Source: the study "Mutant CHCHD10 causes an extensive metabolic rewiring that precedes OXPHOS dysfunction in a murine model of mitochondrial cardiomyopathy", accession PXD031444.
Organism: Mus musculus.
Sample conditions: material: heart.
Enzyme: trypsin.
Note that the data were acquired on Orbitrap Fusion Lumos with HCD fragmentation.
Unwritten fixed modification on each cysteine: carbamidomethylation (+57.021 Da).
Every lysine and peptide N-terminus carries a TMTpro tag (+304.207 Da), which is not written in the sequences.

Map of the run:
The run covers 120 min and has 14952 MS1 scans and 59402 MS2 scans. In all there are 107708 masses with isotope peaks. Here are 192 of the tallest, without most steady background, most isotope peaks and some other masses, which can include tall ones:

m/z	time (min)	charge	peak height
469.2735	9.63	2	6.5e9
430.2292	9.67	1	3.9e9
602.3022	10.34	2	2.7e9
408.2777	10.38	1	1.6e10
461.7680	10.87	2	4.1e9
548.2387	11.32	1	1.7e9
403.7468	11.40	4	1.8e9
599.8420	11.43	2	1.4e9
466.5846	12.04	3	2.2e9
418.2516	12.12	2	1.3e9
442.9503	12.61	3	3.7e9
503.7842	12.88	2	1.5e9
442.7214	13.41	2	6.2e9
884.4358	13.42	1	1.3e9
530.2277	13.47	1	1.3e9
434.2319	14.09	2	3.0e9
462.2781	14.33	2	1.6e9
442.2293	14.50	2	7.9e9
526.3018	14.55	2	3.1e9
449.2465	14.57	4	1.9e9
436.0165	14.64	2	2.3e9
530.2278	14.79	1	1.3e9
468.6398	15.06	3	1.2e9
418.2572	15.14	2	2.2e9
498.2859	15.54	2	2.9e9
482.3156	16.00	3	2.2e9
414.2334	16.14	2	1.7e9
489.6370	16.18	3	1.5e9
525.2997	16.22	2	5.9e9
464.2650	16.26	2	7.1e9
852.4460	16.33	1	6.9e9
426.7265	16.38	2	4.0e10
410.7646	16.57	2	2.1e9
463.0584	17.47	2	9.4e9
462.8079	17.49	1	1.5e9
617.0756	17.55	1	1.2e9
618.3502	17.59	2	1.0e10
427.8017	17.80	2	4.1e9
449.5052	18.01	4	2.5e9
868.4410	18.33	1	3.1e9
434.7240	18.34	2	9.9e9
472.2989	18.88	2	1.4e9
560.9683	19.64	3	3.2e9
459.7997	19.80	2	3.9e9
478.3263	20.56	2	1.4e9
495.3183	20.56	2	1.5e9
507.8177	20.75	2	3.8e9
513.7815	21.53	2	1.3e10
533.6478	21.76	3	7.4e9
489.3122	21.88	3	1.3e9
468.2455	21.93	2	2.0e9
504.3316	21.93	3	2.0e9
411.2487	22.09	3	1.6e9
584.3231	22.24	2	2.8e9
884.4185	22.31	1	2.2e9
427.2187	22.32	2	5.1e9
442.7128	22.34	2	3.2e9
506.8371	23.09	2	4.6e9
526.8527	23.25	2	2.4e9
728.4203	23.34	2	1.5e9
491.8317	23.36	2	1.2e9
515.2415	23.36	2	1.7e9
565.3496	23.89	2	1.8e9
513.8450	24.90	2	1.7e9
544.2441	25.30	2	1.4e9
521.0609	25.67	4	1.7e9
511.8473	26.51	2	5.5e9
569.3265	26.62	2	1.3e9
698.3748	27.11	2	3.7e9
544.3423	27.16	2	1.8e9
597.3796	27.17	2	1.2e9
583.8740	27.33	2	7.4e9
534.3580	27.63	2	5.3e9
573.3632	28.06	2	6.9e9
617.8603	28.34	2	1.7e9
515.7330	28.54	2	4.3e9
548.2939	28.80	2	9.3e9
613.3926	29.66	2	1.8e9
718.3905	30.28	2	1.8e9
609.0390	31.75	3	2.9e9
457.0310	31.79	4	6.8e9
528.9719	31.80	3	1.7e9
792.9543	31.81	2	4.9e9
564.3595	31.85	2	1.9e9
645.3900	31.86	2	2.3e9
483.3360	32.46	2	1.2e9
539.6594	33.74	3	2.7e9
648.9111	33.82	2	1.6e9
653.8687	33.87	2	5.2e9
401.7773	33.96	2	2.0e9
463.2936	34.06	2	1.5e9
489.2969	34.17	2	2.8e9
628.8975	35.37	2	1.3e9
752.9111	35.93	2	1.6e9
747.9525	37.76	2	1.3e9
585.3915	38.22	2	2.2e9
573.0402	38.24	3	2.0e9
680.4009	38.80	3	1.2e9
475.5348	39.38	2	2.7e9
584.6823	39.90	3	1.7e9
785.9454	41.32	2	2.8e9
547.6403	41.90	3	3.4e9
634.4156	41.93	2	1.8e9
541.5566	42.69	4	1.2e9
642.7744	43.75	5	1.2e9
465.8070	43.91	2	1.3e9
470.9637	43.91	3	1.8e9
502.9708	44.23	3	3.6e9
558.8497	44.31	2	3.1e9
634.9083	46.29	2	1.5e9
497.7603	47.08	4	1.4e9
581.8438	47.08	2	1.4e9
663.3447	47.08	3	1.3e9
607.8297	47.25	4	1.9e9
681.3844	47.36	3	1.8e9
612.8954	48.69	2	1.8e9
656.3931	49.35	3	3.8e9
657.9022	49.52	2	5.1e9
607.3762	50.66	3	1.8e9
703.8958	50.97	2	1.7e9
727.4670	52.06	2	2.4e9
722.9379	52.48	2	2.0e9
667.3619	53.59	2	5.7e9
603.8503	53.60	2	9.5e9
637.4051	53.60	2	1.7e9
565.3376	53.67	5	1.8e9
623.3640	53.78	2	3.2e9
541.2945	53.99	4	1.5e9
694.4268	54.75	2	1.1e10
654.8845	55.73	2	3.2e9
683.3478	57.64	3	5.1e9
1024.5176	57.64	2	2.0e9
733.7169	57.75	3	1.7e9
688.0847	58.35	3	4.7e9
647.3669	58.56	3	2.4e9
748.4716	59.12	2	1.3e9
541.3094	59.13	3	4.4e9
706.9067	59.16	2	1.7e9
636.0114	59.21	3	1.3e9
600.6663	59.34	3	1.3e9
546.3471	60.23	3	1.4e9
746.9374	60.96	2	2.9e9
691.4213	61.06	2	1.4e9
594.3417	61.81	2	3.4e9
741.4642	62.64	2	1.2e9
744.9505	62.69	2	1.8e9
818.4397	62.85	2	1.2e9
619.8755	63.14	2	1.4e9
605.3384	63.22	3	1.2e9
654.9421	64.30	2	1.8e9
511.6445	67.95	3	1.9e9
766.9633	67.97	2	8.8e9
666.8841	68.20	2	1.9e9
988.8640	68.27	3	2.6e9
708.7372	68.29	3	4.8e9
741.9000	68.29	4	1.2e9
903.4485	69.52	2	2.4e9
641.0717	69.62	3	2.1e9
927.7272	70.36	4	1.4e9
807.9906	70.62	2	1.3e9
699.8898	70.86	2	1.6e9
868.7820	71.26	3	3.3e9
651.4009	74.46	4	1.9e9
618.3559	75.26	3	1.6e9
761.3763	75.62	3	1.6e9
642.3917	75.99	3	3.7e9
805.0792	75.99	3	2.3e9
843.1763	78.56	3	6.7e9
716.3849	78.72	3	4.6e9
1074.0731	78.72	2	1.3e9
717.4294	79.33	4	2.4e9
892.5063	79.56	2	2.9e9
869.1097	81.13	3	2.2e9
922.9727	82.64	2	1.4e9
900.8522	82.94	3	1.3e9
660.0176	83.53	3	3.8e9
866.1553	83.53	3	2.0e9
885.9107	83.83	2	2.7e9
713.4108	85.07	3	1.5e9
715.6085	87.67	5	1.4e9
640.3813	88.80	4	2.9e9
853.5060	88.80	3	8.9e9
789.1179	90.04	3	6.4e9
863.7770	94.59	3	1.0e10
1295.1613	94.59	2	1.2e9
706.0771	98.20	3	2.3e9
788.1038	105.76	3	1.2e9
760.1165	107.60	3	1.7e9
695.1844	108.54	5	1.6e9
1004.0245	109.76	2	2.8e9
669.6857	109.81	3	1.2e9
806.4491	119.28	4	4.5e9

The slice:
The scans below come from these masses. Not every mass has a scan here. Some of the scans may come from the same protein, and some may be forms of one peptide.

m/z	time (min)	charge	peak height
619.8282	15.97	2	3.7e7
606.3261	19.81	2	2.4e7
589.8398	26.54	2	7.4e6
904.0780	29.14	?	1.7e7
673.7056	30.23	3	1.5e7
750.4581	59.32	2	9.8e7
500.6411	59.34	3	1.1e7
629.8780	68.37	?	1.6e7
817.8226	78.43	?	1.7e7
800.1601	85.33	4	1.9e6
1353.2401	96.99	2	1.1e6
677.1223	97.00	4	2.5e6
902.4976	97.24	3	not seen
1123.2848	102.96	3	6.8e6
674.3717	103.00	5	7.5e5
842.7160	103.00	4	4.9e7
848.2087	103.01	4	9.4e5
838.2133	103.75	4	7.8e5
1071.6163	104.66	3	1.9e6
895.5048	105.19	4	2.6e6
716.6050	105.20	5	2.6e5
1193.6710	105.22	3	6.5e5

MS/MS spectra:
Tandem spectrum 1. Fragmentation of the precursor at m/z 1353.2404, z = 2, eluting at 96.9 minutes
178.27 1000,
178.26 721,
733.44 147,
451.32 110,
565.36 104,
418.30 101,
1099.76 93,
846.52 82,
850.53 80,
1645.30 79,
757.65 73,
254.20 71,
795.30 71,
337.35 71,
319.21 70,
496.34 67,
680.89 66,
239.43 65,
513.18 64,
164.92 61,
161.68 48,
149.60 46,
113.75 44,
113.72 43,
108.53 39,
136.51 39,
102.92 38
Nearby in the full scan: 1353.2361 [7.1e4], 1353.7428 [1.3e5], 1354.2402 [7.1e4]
Assignment: IDSIISQDSAWYTATAINK
ID confidence: high
From: Titin (Ttn, A2ASS6)
Identified fragments: 418.30 (b1) | 451.32 (y1) | 565.36 (y2) | 733.44 (b4) | 846.52 (b5) | 850.53 (y5)

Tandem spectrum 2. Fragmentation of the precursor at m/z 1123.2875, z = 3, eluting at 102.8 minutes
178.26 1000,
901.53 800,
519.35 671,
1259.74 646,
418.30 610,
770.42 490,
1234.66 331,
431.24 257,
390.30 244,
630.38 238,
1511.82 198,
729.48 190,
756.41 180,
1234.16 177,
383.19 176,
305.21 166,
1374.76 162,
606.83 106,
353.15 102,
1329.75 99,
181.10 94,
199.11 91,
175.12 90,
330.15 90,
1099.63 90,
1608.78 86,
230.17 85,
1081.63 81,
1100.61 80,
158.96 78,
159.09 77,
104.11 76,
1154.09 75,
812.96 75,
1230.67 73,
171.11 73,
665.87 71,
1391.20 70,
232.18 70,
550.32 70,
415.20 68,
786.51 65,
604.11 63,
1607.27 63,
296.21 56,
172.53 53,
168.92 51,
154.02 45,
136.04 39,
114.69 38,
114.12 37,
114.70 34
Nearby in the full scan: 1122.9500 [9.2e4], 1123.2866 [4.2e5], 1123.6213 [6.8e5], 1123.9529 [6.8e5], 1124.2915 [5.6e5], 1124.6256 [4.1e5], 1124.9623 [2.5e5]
Assignment: LTPIGDPTMVVEWLHDGKPLEAANR
ID confidence: very high
From: Titin (Ttn, A2ASS6)
Identified fragments: 159.09 (Imm-W) | 171.11 (int. IG) | 175.12 (y1) | 181.10 (int. TP-H2O) | 199.11 (int. TP) | 305.21 (cleaved tag) | 330.15 (int. PTM) | 383.19 (int. PIGD) | 390.30 (a1) | 415.20 (int. VEW) | 418.30 (b1) | 431.24 (y4) | 519.35 (b2) | 630.38 (y9++) | 729.48 (b4) | 756.41 (y11++) | 770.42 (y7) | 786.51 (b5) | 812.96 (y12++) | 901.53 (b6) | 1099.63 (b8) | 1230.67 (b9) | 1234.16 (y19++) | 1234.66 (y19++ M+1) | 1259.74 (y9) | 1329.75 (b10) | 1374.76 (y10) | 1511.82 (y11)

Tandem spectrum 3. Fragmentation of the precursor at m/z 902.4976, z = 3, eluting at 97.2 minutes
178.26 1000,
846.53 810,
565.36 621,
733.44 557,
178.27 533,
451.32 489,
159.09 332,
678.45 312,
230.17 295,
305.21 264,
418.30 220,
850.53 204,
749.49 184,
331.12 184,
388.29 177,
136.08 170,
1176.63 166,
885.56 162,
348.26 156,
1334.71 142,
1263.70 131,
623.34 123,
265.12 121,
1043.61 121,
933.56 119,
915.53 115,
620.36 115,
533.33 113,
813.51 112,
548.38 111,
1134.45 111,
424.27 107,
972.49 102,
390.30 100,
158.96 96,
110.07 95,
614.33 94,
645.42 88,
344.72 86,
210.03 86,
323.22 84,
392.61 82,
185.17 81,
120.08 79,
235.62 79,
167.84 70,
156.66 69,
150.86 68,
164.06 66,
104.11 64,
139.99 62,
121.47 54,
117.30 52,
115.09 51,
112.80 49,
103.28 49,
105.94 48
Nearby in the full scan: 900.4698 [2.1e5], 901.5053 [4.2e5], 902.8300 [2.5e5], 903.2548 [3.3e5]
Same neutral mass as scan 1, at another charge and at about the same time. Shared peaks include scan 1's b1, b4, b5, y1, y2 and y5.
Assignment: IDSIISQDSAWYTATAINK
ID confidence: very high
From: Titin (Ttn, A2ASS6)
Identified fragments: 136.08 (Imm-Y) | 159.09 (Imm-W) | 265.12 (int. YT) | 305.21 (cleaved tag) | 331.12 (int. SQD) | 390.30 (a1) | 418.30 (b1) | 451.32 (y1) | 533.33 (b2) | 565.36 (y2) | 620.36 (b3) | 678.45 (y3) | 733.44 (b4) | 749.49 (y4) | 846.53 (b5) | 850.53 (y5) | 933.56 (b6) | 1043.61 (b7-H2O) | 1334.71 (b10)

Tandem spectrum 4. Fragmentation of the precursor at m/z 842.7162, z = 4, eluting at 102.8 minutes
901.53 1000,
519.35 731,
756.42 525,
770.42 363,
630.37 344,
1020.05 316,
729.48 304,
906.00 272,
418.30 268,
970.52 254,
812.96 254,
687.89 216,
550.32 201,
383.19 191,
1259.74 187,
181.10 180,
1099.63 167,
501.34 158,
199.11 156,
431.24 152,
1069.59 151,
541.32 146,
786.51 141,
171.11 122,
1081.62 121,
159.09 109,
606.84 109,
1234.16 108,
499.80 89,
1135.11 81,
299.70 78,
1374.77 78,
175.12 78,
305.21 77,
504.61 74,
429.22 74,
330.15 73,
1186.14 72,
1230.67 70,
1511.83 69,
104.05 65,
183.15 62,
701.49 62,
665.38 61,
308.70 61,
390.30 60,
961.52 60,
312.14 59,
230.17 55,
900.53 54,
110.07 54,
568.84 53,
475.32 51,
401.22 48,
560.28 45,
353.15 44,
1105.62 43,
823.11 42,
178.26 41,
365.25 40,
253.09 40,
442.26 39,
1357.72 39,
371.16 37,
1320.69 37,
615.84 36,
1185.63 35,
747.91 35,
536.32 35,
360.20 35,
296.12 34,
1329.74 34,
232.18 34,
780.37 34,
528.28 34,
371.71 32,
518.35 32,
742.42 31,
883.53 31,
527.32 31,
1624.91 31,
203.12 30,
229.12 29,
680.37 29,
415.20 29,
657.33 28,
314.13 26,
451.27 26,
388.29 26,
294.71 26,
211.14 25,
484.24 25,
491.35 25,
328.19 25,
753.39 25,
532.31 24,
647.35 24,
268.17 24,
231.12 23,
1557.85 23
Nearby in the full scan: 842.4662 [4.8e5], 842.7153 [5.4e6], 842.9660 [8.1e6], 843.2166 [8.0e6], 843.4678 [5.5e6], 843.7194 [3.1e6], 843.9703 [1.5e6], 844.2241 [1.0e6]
The same neutral mass as scan 2, in a different charge state and at about the same time. The peaks in common include that scan's y7, y9, y9++, y10, y11, y11++, y12++ and y19++.
Assignment: LTPIGDPTMVVEWLHDGKPLEAANR
ID confidence: very high
From: Titin (Ttn, A2ASS6)
Identified fragments: 104.05 (Imm-M) | 110.07 (Imm-H) | 159.09 (Imm-W) | 171.11 (int. IG) | 175.12 (y1) | 181.10 (int. TP-H2O) | 183.15 (int. PI-CO) | 199.11 (int. TP) | 203.12 (int. MV-CO) | 211.14 (int. PI) | 229.12 (int. VE) | 231.12 (int. MV) | 253.09 (int. HD) | 268.17 (int. PIG) | 296.12 (int. DPT-H2O) | 305.21 (cleaved tag) | 312.14 (int. PTM-H2O) | 314.13 (int. DPT) | 328.19 (int. VVE) | 330.15 (int. PTM) | 360.20 (y3) | 371.16 (int. GDPT) | 383.19 (int. PIGD) | 390.30 (a1) | 415.20 (int. VEW) | 418.30 (b1) | 429.22 (int. EWL) | 431.24 (y4) | 491.35 (a2) | 501.34 (b2-H2O) | 504.61 (y11+++) | 519.35 (b2) | 560.28 (y5) | 630.37 (y9++) | 647.35 (y14+++) | 657.33 (int. PTMVVE) | 680.37 (y15+++) | 687.89 (y10++) | 701.49 (a4) | 729.48 (b4) | 742.42 (int. HDGK) | 747.91 (y11-NH3++) | 753.39 (y7-NH3) | 756.42 (y11++) | 770.42 (y7) | 786.51 (b5) | 812.96 (y12++) | 823.11 (y19+++) | 883.53 (b6-H2O) | 901.53 (b6) | 906.00 (y13++) | 961.52 (y14-H2O++) | 970.52 (y14++) | 1020.05 (y15++) | 1069.59 (y16++) | 1081.62 (b8-H2O) | 1099.63 (b8) | 1135.11 (y17++) | 1185.63 (y18++) | 1186.14 (y18++ M+1) | 1230.67 (b9) | 1234.16 (y19++) | 1259.74 (y9) | 1329.74 (b10) | 1374.77 (y10) | 1511.83 (y11) | 1557.85 (b12) | 1624.91 (y12)

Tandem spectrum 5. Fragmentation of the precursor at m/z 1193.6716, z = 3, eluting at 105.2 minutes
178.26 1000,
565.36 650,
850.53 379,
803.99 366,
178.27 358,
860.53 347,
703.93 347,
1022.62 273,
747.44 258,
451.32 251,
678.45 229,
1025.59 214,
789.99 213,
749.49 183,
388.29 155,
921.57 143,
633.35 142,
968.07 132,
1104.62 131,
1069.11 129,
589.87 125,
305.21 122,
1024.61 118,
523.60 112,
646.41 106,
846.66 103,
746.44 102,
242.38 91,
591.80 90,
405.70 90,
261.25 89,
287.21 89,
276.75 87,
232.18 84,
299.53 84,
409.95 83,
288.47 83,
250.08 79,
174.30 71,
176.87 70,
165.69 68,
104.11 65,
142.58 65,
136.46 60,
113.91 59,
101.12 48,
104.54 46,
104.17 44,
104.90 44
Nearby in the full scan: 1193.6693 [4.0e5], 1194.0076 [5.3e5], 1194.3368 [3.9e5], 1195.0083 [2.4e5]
Relative to scan 3, this peptide measures about 873.52 Da heavier. Shared peaks include scan 3's y1, y2, y3, y4 and y5.
Assignment: GEAALKIDSIISQDSAWYTATAINK
ID confidence: very high
From: Titin (Ttn, A2ASS6)
Identified fragments: 305.21 (cleaved tag) | 451.32 (y1) | 565.36 (y2) | 589.87 (b6++) | 633.35 (b4) | 646.41 (b7++) | 678.45 (y3) | 703.93 (b8++) | 746.44 (b5) | 747.44 (b9++) | 749.49 (y4) | 803.99 (b10++) | 850.53 (y5) | 860.53 (b11++) | 921.57 (y6) | 968.07 (b13++) | 1022.62 (y7) | 1025.59 (b14++) | 1069.11 (b15++) | 1104.62 (b16++)

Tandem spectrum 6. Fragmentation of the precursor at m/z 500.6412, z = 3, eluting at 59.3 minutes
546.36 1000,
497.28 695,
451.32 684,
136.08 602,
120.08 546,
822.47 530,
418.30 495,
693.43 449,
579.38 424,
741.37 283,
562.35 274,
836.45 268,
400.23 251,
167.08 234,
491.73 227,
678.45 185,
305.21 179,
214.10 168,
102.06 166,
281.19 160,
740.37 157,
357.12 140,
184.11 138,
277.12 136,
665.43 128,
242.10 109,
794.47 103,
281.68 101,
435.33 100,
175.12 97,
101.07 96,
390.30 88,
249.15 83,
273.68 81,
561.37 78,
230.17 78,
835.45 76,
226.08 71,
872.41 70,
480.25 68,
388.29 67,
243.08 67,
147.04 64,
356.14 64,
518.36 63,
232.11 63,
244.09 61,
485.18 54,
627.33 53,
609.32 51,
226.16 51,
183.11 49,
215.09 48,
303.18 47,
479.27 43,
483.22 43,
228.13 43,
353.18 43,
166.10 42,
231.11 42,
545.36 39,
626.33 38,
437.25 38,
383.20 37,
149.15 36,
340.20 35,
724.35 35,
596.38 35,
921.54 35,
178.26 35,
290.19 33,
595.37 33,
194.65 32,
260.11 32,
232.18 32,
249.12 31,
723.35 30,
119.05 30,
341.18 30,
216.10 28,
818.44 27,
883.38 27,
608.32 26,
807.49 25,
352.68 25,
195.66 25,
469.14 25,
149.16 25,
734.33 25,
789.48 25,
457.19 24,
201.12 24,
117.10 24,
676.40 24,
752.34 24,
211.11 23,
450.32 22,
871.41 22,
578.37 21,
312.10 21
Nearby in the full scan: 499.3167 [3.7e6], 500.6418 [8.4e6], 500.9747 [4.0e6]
Assignment: LQFEVQK
ID confidence: very high
From: Titin (Ttn, A2ASS6)
Identified fragments: 101.07 (Imm-Q) | 102.06 (Imm-E) | 120.08 (Imm-F) | 226.16 (y1++) | 228.13 (int. VQ) | 249.12 (int. FE-CO) | 277.12 (int. FE) | 281.68 (y2-NH3++) | 290.19 (y2++) | 305.21 (cleaved tag) | 390.30 (a1) | 418.30 (b1) | 451.32 (y1) | 518.36 (a2) | 546.36 (b2) | 561.37 (y2-H2O) | 562.35 (y2-NH3) | 579.38 (y2) | 665.43 (a3) | 676.40 (b3-NH3) | 678.45 (y3) | 693.43 (b3) | 789.48 (y4-H2O) | 794.47 (a4) | 807.49 (y4) | 822.47 (b4) | 921.54 (b5)

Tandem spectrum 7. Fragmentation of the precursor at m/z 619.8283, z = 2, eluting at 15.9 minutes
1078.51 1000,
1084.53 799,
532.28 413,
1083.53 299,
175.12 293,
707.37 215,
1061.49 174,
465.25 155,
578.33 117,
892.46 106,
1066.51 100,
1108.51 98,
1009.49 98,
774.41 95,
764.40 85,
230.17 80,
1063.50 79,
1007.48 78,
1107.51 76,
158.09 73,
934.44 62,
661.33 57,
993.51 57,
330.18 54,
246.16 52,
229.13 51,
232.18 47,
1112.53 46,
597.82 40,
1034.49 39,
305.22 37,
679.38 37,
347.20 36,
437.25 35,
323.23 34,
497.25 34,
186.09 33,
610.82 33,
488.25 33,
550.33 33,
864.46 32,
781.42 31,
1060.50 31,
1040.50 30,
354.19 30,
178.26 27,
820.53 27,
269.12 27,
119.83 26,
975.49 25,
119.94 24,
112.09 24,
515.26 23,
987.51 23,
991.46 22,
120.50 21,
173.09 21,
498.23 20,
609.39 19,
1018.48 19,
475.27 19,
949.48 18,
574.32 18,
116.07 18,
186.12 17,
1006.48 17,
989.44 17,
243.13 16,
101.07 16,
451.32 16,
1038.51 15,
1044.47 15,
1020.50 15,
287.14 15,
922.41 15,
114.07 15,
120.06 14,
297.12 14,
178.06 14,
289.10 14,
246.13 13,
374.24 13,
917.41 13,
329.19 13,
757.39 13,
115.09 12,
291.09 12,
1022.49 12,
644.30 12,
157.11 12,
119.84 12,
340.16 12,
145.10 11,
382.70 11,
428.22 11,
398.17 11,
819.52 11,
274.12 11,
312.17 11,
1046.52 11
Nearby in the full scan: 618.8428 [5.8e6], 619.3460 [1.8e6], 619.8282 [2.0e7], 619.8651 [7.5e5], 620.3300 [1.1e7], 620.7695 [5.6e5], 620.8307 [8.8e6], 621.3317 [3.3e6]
Assignment: CLEGQTAR
ID confidence: very high
From: Titin (Ttn, A2ASS6)
Identified fragments: 101.07 (Imm-Q) | 112.09 (Imm-R-NH3) | 157.11 (y1-H2O) | 158.09 (y1-NH3) | 175.12 (y1) | 229.13 (y2-NH3) | 246.16 (y2) | 269.12 (int. GQT-H2O) | 287.14 (int. GQT) | 305.22 (cleaved tag) | 329.19 (y3-H2O) | 330.18 (y3-NH3) | 347.20 (y3) | 428.22 (int. LEGQ) | 437.25 (a1) | 465.25 (b1) | 475.27 (y4) | 515.26 (y5-NH3) | 532.28 (y5) | 550.33 (a2) | 578.33 (b2) | 610.82 (p-H2O++) | 644.30 (y6-NH3) | 661.33 (y6) | 679.38 (a3) | 707.37 (b3) | 757.39 (y7-NH3) | 764.40 (b4) | 774.41 (y7) | 864.46 (a5) | 892.46 (b5) | 975.49 (b6-H2O) | 993.51 (b6)

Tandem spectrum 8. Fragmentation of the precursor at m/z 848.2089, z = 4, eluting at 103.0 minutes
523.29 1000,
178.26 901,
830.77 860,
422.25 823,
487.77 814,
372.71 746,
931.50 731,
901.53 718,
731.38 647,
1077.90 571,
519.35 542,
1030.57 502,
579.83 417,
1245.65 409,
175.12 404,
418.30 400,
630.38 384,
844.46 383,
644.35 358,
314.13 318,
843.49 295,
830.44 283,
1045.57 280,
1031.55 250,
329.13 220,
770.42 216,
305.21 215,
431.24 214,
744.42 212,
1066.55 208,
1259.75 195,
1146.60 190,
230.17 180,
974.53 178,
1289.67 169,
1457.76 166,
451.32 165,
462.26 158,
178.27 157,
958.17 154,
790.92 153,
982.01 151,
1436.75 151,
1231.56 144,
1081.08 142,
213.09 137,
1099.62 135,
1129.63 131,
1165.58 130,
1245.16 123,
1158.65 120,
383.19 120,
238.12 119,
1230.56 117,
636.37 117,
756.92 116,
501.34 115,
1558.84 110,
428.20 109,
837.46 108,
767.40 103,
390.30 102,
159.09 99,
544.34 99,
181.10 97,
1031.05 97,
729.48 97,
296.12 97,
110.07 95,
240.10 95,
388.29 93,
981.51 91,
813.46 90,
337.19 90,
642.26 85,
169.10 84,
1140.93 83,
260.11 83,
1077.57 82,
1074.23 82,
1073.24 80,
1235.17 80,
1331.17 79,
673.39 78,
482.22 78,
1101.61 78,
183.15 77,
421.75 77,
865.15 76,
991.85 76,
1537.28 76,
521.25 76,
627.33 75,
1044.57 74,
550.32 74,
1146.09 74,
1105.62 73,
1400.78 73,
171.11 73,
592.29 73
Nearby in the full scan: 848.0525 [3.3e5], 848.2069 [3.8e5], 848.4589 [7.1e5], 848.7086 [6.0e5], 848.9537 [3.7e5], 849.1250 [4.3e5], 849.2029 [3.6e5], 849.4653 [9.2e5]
Compared with scan 2, the neutral mass is about 21.97 Da heavier. Recurring here: scan 2's b2, b4, b6, y1, y4, y7, y9 and y9++. Moved by the same mass, divided by the ion's charge: scan 2's y11++ to 767.40, y19++ to 1245.16.
Assignment: LTPIGDPTMVVEWLHDGKPLEAANR, carrying a sodium ion in place of a proton (+21.982 Da) at an undetermined site
ID confidence: high
From: Titin (Ttn, A2ASS6)
Identified fragments: 110.07 (Imm-H) | 159.09 (Imm-W) | 175.12 (y1) | 296.12 (int. DPT-H2O) | 305.21 (cleaved tag) | 314.13 (int. DPT) | 383.19 (int. PIGD) | 390.30 (a1) | 418.30 (b1) | 431.24 (y4) | 501.34 (b2-H2O) | 519.35 (b2) | 630.38 (y9++) | 729.48 (b4) | 767.40 (y11++) | 770.42 (y7) | 830.44 (y19+++) | 901.53 (b6) | 981.51 (y14++) | 982.01 (y14++ M+1) | 1031.05 (y15++) | 1146.09 (y17++) | 1146.60 (y17++ M+1) | 1245.16 (y19++) | 1259.75 (y9) | 1331.17 (y21++)

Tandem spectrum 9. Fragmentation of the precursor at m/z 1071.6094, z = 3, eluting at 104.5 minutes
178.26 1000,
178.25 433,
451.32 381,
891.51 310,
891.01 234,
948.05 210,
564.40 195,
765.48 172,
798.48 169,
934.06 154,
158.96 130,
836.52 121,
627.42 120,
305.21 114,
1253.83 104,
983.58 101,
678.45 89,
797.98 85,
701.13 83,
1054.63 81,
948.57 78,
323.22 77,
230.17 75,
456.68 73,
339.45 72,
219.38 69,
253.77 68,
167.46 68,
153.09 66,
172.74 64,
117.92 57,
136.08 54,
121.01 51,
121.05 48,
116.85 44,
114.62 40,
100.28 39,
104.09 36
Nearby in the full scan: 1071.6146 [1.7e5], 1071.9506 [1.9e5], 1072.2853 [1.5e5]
Assignment: unknown

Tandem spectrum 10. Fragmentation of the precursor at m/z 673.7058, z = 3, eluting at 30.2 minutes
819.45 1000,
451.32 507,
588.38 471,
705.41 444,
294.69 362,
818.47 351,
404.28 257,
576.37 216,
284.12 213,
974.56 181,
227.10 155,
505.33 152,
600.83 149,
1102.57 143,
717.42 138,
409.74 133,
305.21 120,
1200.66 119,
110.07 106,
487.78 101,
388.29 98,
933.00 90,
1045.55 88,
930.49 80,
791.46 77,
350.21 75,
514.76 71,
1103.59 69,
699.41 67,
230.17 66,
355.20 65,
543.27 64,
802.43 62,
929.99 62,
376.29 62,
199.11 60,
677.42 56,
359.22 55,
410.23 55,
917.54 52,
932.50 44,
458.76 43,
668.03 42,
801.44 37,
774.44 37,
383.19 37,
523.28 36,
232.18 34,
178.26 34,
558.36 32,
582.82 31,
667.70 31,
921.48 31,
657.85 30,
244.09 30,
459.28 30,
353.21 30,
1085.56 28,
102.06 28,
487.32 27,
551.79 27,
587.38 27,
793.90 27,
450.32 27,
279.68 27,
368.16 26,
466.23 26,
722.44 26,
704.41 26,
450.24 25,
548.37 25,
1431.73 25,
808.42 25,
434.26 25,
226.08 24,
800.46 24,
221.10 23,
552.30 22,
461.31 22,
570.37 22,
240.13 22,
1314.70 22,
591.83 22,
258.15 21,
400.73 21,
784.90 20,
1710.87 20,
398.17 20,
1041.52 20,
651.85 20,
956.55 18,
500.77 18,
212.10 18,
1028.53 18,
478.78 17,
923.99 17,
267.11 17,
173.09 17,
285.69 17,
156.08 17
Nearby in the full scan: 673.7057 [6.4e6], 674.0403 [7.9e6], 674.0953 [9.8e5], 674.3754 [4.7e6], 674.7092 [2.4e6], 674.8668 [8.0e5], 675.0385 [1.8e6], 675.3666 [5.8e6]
Assignment: VTAENPEGVTEHK
ID confidence: very high
From: Titin (Ttn, A2ASS6)
Identified fragments: 102.06 (Imm-E) | 110.07 (Imm-H) | 173.09 (int. TA) | 199.11 (int. PE-CO) | 212.10 (int. NP) | 226.08 (int. EN-H2O) | 227.10 (int. PE) | 240.13 (int. GVT-H2O) | 244.09 (int. EN) | 258.15 (int. GVT) | 267.11 (int. EH) | 284.12 (int. PEG) | 294.69 (y2++) | 305.21 (cleaved tag) | 350.21 (y3-H2O++) | 359.22 (y3++) | 368.16 (int. TEH) | 376.29 (a1) | 383.19 (int. PEGV) | 398.17 (int. NPEG) | 400.73 (y4-H2O++) | 404.28 (b1) | 409.74 (y4++) | 451.32 (y1) | 459.28 (y5++) | 478.78 (y6-H2O++) | 487.32 (b2-H2O) | 487.78 (y6++) | 505.33 (b2) | 548.37 (a3) | 552.30 (y7++) | 558.36 (b3-H2O) | 570.37 (y2-H2O) | 576.37 (b3) | 588.38 (y2) | 591.83 (y8-H2O++) | 600.83 (y8++) | 657.85 (y9++) | 667.70 (p-H2O+++) | 668.03 (p-NH3+++) | 677.42 (a4) | 699.41 (y3-H2O) | 705.41 (b4) | 717.42 (y3) | 784.90 (b12++) | 791.46 (a5) | 800.46 (y4-H2O) | 801.44 (b5-H2O) | 802.43 (b5-NH3) | 808.42 (y12++) | 818.47 (y4) | 819.45 (b5) | 917.54 (y5) | 956.55 (y6-H2O) | 974.56 (y6) | 1028.53 (b7-NH3) | 1045.55 (b7) | 1102.57 (b8) | 1200.66 (y8) | 1314.70 (y9) | 1431.73 (b11)

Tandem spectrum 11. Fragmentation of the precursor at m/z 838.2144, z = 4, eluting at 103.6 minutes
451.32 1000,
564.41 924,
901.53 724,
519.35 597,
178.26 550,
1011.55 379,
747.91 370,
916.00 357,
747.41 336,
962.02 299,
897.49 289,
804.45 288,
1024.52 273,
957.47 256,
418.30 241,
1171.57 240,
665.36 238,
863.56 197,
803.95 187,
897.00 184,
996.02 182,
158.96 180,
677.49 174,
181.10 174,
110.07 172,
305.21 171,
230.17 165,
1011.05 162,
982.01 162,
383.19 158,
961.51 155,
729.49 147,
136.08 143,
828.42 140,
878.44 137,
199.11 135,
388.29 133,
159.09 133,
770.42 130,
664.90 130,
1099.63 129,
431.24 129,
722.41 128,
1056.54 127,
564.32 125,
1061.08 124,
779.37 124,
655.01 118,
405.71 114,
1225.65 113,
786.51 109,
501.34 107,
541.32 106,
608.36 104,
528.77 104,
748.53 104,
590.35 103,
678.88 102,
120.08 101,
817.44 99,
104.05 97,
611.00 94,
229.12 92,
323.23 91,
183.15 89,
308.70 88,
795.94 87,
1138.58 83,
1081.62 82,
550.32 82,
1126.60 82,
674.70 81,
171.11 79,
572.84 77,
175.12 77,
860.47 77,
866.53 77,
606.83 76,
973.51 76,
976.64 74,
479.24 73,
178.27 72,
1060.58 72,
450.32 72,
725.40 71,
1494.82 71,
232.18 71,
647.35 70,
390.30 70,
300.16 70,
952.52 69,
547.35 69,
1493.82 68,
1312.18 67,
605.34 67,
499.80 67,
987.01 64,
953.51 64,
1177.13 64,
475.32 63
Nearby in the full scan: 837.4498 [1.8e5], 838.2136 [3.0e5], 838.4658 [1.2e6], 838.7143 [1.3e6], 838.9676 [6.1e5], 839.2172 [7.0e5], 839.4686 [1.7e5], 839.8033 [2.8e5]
Relative to scan 4, this peptide measures about 18.01 Da lighter. Recurring here: scan 4's b2, b4, b5, b6, b8, y1, y4 and y7. Moved by the same mass, divided by the ion's charge: that scan's y10++ to 678.88, y11 to 1493.82, y11++ to 747.41, y12++ to 803.95, y13++ to 897.00.
Assignment: LTPIGDPTMVVEWLHD(-h2o)GKPLEAANR
ID confidence: high
From: Titin (Ttn, A2ASS6)
Identified fragments: 104.05 (Imm-M) | 110.07 (Imm-H) | 159.09 (Imm-W) | 175.12 (y1) | 305.21 (cleaved tag) | 383.19 (int. PIGD) | 390.30 (a1) | 418.30 (b1) | 431.24 (y4) | 501.34 (b2-H2O) | 519.35 (b2) | 678.88 (y10++) | 729.49 (b4) | 747.41 (y11++) | 747.91 (y11++ M+1) | 770.42 (y7) | 786.51 (b5) | 803.95 (y12++) | 804.45 (y12++ M+1) | 897.00 (y13++) | 897.49 (y13++ M+1) | 901.53 (b6) | 952.52 (y14-H2O++) | 961.51 (y14++) | 962.02 (y14++ M+1) | 1011.05 (y15++) | 1011.55 (y15++ M+1) | 1060.58 (y16++) | 1061.08 (y16++ M+1) | 1081.62 (b8-H2O) | 1099.63 (b8) | 1493.82 (y11) | 1494.82 (y11 M+1)

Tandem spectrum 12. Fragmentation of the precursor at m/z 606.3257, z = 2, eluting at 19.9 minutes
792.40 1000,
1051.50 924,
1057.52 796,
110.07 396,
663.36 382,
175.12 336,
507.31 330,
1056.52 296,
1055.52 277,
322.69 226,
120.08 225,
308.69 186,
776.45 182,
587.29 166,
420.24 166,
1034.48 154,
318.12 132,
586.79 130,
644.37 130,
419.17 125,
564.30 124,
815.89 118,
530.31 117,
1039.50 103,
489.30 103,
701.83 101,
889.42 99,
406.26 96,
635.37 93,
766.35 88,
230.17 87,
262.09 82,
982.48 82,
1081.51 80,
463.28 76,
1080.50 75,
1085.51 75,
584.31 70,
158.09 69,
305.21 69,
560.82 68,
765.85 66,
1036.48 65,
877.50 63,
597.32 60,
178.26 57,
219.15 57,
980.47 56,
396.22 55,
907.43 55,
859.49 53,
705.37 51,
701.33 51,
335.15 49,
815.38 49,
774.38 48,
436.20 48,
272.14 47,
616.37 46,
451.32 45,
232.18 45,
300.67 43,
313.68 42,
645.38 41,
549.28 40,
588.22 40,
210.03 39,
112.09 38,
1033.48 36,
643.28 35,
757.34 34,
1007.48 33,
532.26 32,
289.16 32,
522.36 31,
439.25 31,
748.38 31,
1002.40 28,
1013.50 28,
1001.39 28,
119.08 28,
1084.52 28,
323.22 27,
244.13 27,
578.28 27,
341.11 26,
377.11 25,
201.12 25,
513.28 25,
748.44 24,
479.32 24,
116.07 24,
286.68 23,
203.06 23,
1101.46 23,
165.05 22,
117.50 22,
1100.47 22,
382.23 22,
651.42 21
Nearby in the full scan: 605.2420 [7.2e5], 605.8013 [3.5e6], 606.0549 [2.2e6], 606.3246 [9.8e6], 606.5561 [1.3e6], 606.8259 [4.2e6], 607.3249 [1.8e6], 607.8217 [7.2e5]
Assignment: DSGVITCR
ID confidence: very high
From: Titin (Ttn, A2ASS6)
Identified fragments: 112.09 (Imm-R-NH3) | 158.09 (y1-NH3) | 175.12 (y1) | 244.13 (int. SGV) | 305.21 (cleaved tag) | 318.12 (y2-NH3) | 335.15 (y2) | 419.17 (y3-NH3) | 420.24 (b1) | 436.20 (y3) | 532.26 (y4-NH3) | 549.28 (y4) | 564.30 (b3) | 597.32 (p-H2O++) | 635.37 (a4) | 663.36 (b4) | 705.37 (y6) | 776.45 (b5) | 792.40 (y7) | 859.49 (b6-H2O) | 877.50 (b6)

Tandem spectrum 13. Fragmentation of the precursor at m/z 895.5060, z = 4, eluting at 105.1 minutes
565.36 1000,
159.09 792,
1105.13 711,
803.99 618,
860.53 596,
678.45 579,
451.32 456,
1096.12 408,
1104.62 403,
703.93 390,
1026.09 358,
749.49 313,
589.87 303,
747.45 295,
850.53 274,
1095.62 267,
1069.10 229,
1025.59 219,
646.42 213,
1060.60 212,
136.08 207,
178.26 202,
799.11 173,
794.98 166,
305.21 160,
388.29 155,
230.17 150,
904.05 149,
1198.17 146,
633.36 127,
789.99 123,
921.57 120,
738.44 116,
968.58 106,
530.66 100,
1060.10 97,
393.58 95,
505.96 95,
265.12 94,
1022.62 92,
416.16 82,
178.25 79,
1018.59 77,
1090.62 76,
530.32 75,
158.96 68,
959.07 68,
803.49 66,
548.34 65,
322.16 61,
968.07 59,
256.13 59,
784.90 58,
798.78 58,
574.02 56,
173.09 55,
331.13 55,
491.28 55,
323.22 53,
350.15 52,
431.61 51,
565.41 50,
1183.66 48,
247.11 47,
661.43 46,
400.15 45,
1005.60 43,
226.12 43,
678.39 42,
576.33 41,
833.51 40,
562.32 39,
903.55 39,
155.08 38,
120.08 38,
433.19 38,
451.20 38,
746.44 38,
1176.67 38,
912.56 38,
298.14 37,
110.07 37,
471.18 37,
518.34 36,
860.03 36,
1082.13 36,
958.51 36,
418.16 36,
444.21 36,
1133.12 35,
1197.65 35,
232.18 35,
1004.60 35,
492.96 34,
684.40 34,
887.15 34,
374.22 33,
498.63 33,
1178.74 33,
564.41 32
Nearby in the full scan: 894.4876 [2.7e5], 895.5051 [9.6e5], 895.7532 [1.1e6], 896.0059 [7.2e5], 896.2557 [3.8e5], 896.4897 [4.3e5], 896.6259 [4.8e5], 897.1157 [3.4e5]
The same neutral mass as scan 5, in a different charge state and at about the same time. Recurring here: that scan's b16++, y1, y2, y3, y4, y5, y6 and y7.
Assignment: GEAALKIDSIISQDSAWYTATAINK
ID confidence: very high
From: Titin (Ttn, A2ASS6)
Identified fragments: 136.08 (Imm-Y) | 155.08 (int. TA-H2O) | 159.09 (Imm-W) | 173.09 (int. TA) | 247.11 (int. YT-H2O) | 265.12 (int. YT) | 305.21 (cleaved tag) | 322.16 (int. WY-CO) | 331.13 (int. SQD) | 350.15 (int. WY) | 418.16 (int. SQDS) | 433.19 (int. WYT-H2O) | 444.21 (int. ISQD) | 451.20 (int. WYT) | 451.32 (y1) | 491.28 (b2) | 548.34 (y2-NH3) | 562.32 (b3) | 565.36 (y2) | 589.87 (b6++) | 633.36 (b4) | 646.42 (b7++) | 661.43 (y3-NH3) | 678.45 (y3) | 703.93 (b8++) | 738.44 (b9-H2O++) | 746.44 (b5) | 747.45 (b9++) | 749.49 (y4) | 794.98 (b10-H2O++) | 803.99 (b10++) | 833.51 (y5-NH3) | 850.53 (y5) | 860.53 (b11++) | 903.55 (y6-H2O) | 904.05 (b12++) | 921.57 (y6) | 959.07 (b13-H2O++) | 968.07 (b13++) | 968.58 (b13++ M+1) | 1004.60 (y7-H2O) | 1005.60 (y7-H2O M+1) | 1022.62 (y7) | 1025.59 (b14++) | 1026.09 (b14++ M+1) | 1060.10 (b15-H2O++) | 1060.60 (b15-NH3++) | 1069.10 (b15++) | 1095.62 (b16-H2O++) | 1096.12 (b16-NH3++) | 1104.62 (b16++) | 1105.13 (b16++ M+1) | 1178.74 (b6)

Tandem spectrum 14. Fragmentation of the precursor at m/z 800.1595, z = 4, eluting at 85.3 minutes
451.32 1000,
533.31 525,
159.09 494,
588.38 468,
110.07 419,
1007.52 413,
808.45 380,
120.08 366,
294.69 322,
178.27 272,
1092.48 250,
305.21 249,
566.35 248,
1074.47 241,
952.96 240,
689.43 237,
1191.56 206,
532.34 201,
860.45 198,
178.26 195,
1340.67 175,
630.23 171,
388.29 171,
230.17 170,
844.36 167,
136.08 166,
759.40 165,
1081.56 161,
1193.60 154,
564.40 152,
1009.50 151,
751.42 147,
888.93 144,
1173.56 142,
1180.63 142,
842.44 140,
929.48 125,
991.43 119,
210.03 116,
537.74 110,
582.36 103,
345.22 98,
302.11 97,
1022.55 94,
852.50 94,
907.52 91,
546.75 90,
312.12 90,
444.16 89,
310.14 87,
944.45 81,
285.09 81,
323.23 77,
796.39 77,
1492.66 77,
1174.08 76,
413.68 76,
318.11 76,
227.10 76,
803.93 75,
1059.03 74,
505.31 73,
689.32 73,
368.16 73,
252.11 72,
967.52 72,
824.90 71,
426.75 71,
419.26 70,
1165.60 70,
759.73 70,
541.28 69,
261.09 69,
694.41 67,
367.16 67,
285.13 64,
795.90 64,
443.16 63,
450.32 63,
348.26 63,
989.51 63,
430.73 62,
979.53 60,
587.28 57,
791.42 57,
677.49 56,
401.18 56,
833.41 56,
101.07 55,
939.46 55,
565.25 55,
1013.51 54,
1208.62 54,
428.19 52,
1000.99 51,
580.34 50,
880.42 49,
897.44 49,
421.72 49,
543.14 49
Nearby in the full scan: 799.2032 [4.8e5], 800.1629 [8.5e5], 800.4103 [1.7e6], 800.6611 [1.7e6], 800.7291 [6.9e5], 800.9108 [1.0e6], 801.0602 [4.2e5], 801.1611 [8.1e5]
Assignment: PMPETFWFHNGQQIVNDYTHK
ID confidence: very high
From: Titin (Ttn, A2ASS6)
Identified fragments: 101.07 (Imm-Q) | 110.07 (Imm-H) | 120.08 (Imm-F) | 136.08 (Imm-Y) | 159.09 (Imm-W) | 227.10 (int. PE) | 252.11 (int. HN) | 285.13 (int. FH) | 294.69 (y2++) | 305.21 (cleaved tag) | 345.22 (y3++) | 426.75 (y4++) | 428.19 (int. NGQQ) | 451.32 (y1) | 505.31 (a2) | 533.31 (b2) | 541.28 (y6++) | 588.38 (y2) | 689.43 (y3) | 759.40 (b4) | 795.90 (p-NH3++++) | 796.39 (b10++) | 803.93 (y11++) | 824.90 (b11++) | 842.44 (b5-H2O) | 860.45 (b5) | 880.42 (b12-NH3++) | 888.93 (b12++) | 929.48 (y13++) | 944.45 (b13-NH3++) | 952.96 (b13++) | 967.52 (y5) | 979.53 (a6) | 989.51 (b6-H2O) | 1000.99 (b14-NH3++) | 1007.52 (b6) | 1009.50 (b14++) | 1059.03 (b15++) | 1081.56 (y6) | 1165.60 (a7) | 1180.63 (y7) | 1193.60 (b7) | 1340.67 (b8)

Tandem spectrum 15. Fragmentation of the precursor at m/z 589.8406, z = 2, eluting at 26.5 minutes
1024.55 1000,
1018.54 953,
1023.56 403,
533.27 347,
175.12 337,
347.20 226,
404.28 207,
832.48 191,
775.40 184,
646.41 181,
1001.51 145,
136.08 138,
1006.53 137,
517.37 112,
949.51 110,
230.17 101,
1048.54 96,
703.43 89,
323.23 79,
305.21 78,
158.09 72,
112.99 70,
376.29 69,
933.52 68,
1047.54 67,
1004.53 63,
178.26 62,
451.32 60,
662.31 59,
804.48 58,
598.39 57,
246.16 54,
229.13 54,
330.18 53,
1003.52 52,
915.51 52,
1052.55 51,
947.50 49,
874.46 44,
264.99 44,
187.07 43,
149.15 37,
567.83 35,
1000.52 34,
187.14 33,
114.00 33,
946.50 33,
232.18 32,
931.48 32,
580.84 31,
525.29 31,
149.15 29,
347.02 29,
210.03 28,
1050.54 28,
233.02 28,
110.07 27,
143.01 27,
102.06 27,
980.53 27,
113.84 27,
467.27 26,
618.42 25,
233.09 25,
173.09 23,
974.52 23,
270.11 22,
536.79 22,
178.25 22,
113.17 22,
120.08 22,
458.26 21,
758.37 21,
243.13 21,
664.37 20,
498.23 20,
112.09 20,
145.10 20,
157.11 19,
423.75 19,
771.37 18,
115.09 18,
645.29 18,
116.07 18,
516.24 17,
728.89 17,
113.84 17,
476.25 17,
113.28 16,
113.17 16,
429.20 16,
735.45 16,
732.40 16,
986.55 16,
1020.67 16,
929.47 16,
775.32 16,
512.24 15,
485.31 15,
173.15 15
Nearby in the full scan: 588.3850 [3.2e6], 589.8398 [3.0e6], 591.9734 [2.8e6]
Assignment: VLEGETAR
ID confidence: very high
From: Titin (Ttn, A2ASS6)
Identified fragments: 102.06 (Imm-E) | 112.09 (Imm-R-NH3) | 157.11 (y1-H2O) | 158.09 (y1-NH3) | 175.12 (y1) | 229.13 (y2-NH3) | 246.16 (y2) | 305.21 (cleaved tag) | 330.18 (y3-NH3) | 347.20 (y3) | 376.29 (a1) | 404.28 (b1) | 429.20 (int. LEGE) | 476.25 (y4) | 516.24 (y5-NH3) | 517.37 (b2) | 533.27 (y5) | 580.84 (p-H2O++) | 618.42 (a3) | 645.29 (y6-NH3) | 646.41 (b3) | 662.31 (y6) | 703.43 (b4) | 758.37 (y7-NH3) | 775.40 (y7) | 804.48 (a5) | 832.48 (b5) | 915.51 (b6-H2O) | 933.52 (b6) | 986.55 (b7-H2O)

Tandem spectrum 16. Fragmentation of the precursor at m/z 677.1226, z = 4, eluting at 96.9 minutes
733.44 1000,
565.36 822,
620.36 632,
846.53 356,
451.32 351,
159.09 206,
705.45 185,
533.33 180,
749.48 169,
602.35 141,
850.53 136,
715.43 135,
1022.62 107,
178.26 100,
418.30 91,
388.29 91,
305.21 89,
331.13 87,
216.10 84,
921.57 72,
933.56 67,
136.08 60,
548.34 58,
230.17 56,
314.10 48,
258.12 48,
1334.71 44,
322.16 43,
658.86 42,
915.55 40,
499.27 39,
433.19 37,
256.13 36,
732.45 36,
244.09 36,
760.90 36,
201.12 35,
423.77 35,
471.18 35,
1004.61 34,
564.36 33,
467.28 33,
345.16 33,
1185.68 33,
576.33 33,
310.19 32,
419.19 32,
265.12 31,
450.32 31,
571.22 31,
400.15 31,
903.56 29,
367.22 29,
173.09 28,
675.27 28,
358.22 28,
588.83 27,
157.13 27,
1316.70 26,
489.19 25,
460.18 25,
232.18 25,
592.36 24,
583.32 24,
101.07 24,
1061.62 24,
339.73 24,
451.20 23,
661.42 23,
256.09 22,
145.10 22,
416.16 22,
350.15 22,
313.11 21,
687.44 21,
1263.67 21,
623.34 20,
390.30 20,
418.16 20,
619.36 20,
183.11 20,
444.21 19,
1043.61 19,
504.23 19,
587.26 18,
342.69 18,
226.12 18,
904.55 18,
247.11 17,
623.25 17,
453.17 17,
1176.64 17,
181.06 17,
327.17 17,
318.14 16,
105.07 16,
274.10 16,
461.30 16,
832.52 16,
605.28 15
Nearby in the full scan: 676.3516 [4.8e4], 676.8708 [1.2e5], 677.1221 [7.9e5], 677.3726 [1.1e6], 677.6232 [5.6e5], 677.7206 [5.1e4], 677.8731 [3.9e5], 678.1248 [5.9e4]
Same neutral mass as scan 1, in a different charge state and at about the same time. The peaks in common include that scan's b1, b4, b5, y1, y2 and y5.
Assignment: IDSIISQDSAWYTATAINK
ID confidence: very high
From: Titin (Ttn, A2ASS6)
Identified fragments: 101.07 (Imm-Q) | 136.08 (Imm-Y) | 145.10 (int. TA-CO) | 159.09 (Imm-W) | 173.09 (int. TA) | 183.11 (int. SI-H2O) | 201.12 (int. SI) | 216.10 (int. SQ) | 244.09 (int. QD) | 247.11 (int. YT-H2O) | 256.09 (int. DSA-H2O) | 258.12 (int. AW) | 265.12 (int. YT) | 274.10 (int. DSA) | 305.21 (cleaved tag) | 313.11 (int. SQD-H2O) | 322.16 (int. WY-CO) | 331.13 (int. SQD) | 339.73 (y3++) | 345.16 (int. SAW) | 350.15 (int. WY) | 390.30 (a1) | 418.16 (int. SQDS) | 418.30 (b1) | 433.19 (int. WYT-H2O) | 444.21 (int. ISQD) | 451.20 (int. WYT) | 451.32 (y1) | 460.18 (int. DSAW) | 533.33 (b2) | 548.34 (y2-NH3) | 565.36 (y2) | 592.36 (a3) | 602.35 (b3-H2O) | 620.36 (b3) | 661.42 (y3-NH3) | 705.45 (a4) | 715.43 (b4-H2O) | 733.44 (b4) | 749.48 (y4) | 832.52 (y5-H2O) | 846.53 (b5) | 850.53 (y5) | 903.56 (y6-H2O) | 904.55 (y6-NH3) | 915.55 (b6-H2O) | 921.57 (y6) | 933.56 (b6) | 1004.61 (y7-H2O) | 1022.62 (y7) | 1043.61 (b7-H2O) | 1061.62 (b7) | 1176.64 (b8) | 1185.68 (y8) | 1263.67 (b9) | 1316.70 (b10-H2O) | 1334.71 (b10)

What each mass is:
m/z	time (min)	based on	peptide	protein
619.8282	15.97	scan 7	CLEGQTAR	Ttn
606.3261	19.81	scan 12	DSGVITCR	Ttn
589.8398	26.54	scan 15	VLEGETAR	Ttn
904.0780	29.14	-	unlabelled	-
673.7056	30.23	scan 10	VTAENPEGVTEHK	Ttn
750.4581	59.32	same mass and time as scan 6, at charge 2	LQFEVQK	Ttn
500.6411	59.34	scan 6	LQFEVQK	Ttn
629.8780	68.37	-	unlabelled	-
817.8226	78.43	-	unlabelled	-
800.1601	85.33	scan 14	PMPETFWFHNGQQIVNDYTHK	Ttn
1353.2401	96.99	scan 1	IDSIISQDSAWYTATAINK	Ttn
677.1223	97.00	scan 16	IDSIISQDSAWYTATAINK	Ttn
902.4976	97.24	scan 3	IDSIISQDSAWYTATAINK	Ttn
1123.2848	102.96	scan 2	LTPIGDPTMVVEWLHDGKPLEAANR	Ttn
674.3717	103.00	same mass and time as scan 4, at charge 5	LTPIGDPTMVVEWLHDGKPLEAANR	Ttn
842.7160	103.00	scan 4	LTPIGDPTMVVEWLHDGKPLEAANR	Ttn
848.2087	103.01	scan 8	LTPIGDPTMVVEWLHDGKPLEAANR plus a sodium ion in place of a proton (+21.982 Da), site not determined	Ttn
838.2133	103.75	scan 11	LTPIGDPTMVVEWLHD(-h2o)GKPLEAANR	Ttn
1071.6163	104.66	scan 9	unlabelled	-
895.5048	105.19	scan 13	GEAALKIDSIISQDSAWYTATAINK	Ttn
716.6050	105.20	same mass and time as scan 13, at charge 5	GEAALKIDSIISQDSAWYTATAINK	Ttn
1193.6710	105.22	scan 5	GEAALKIDSIISQDSAWYTATAINK	Ttn

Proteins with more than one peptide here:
- Scans 1, 2, 3, 4, 5, 6, 7, 8, 10, 11, 12, 13, 14, 15 and 16: 9 peptides of Titin (Ttn, A2ASS6). These scans cover residues 1474-1481, 1490-1510, 1617-1641, 1732-1756, 1777-1784, 1858-1865, 1918-1930 and 1963-1969 of its 35213 residues.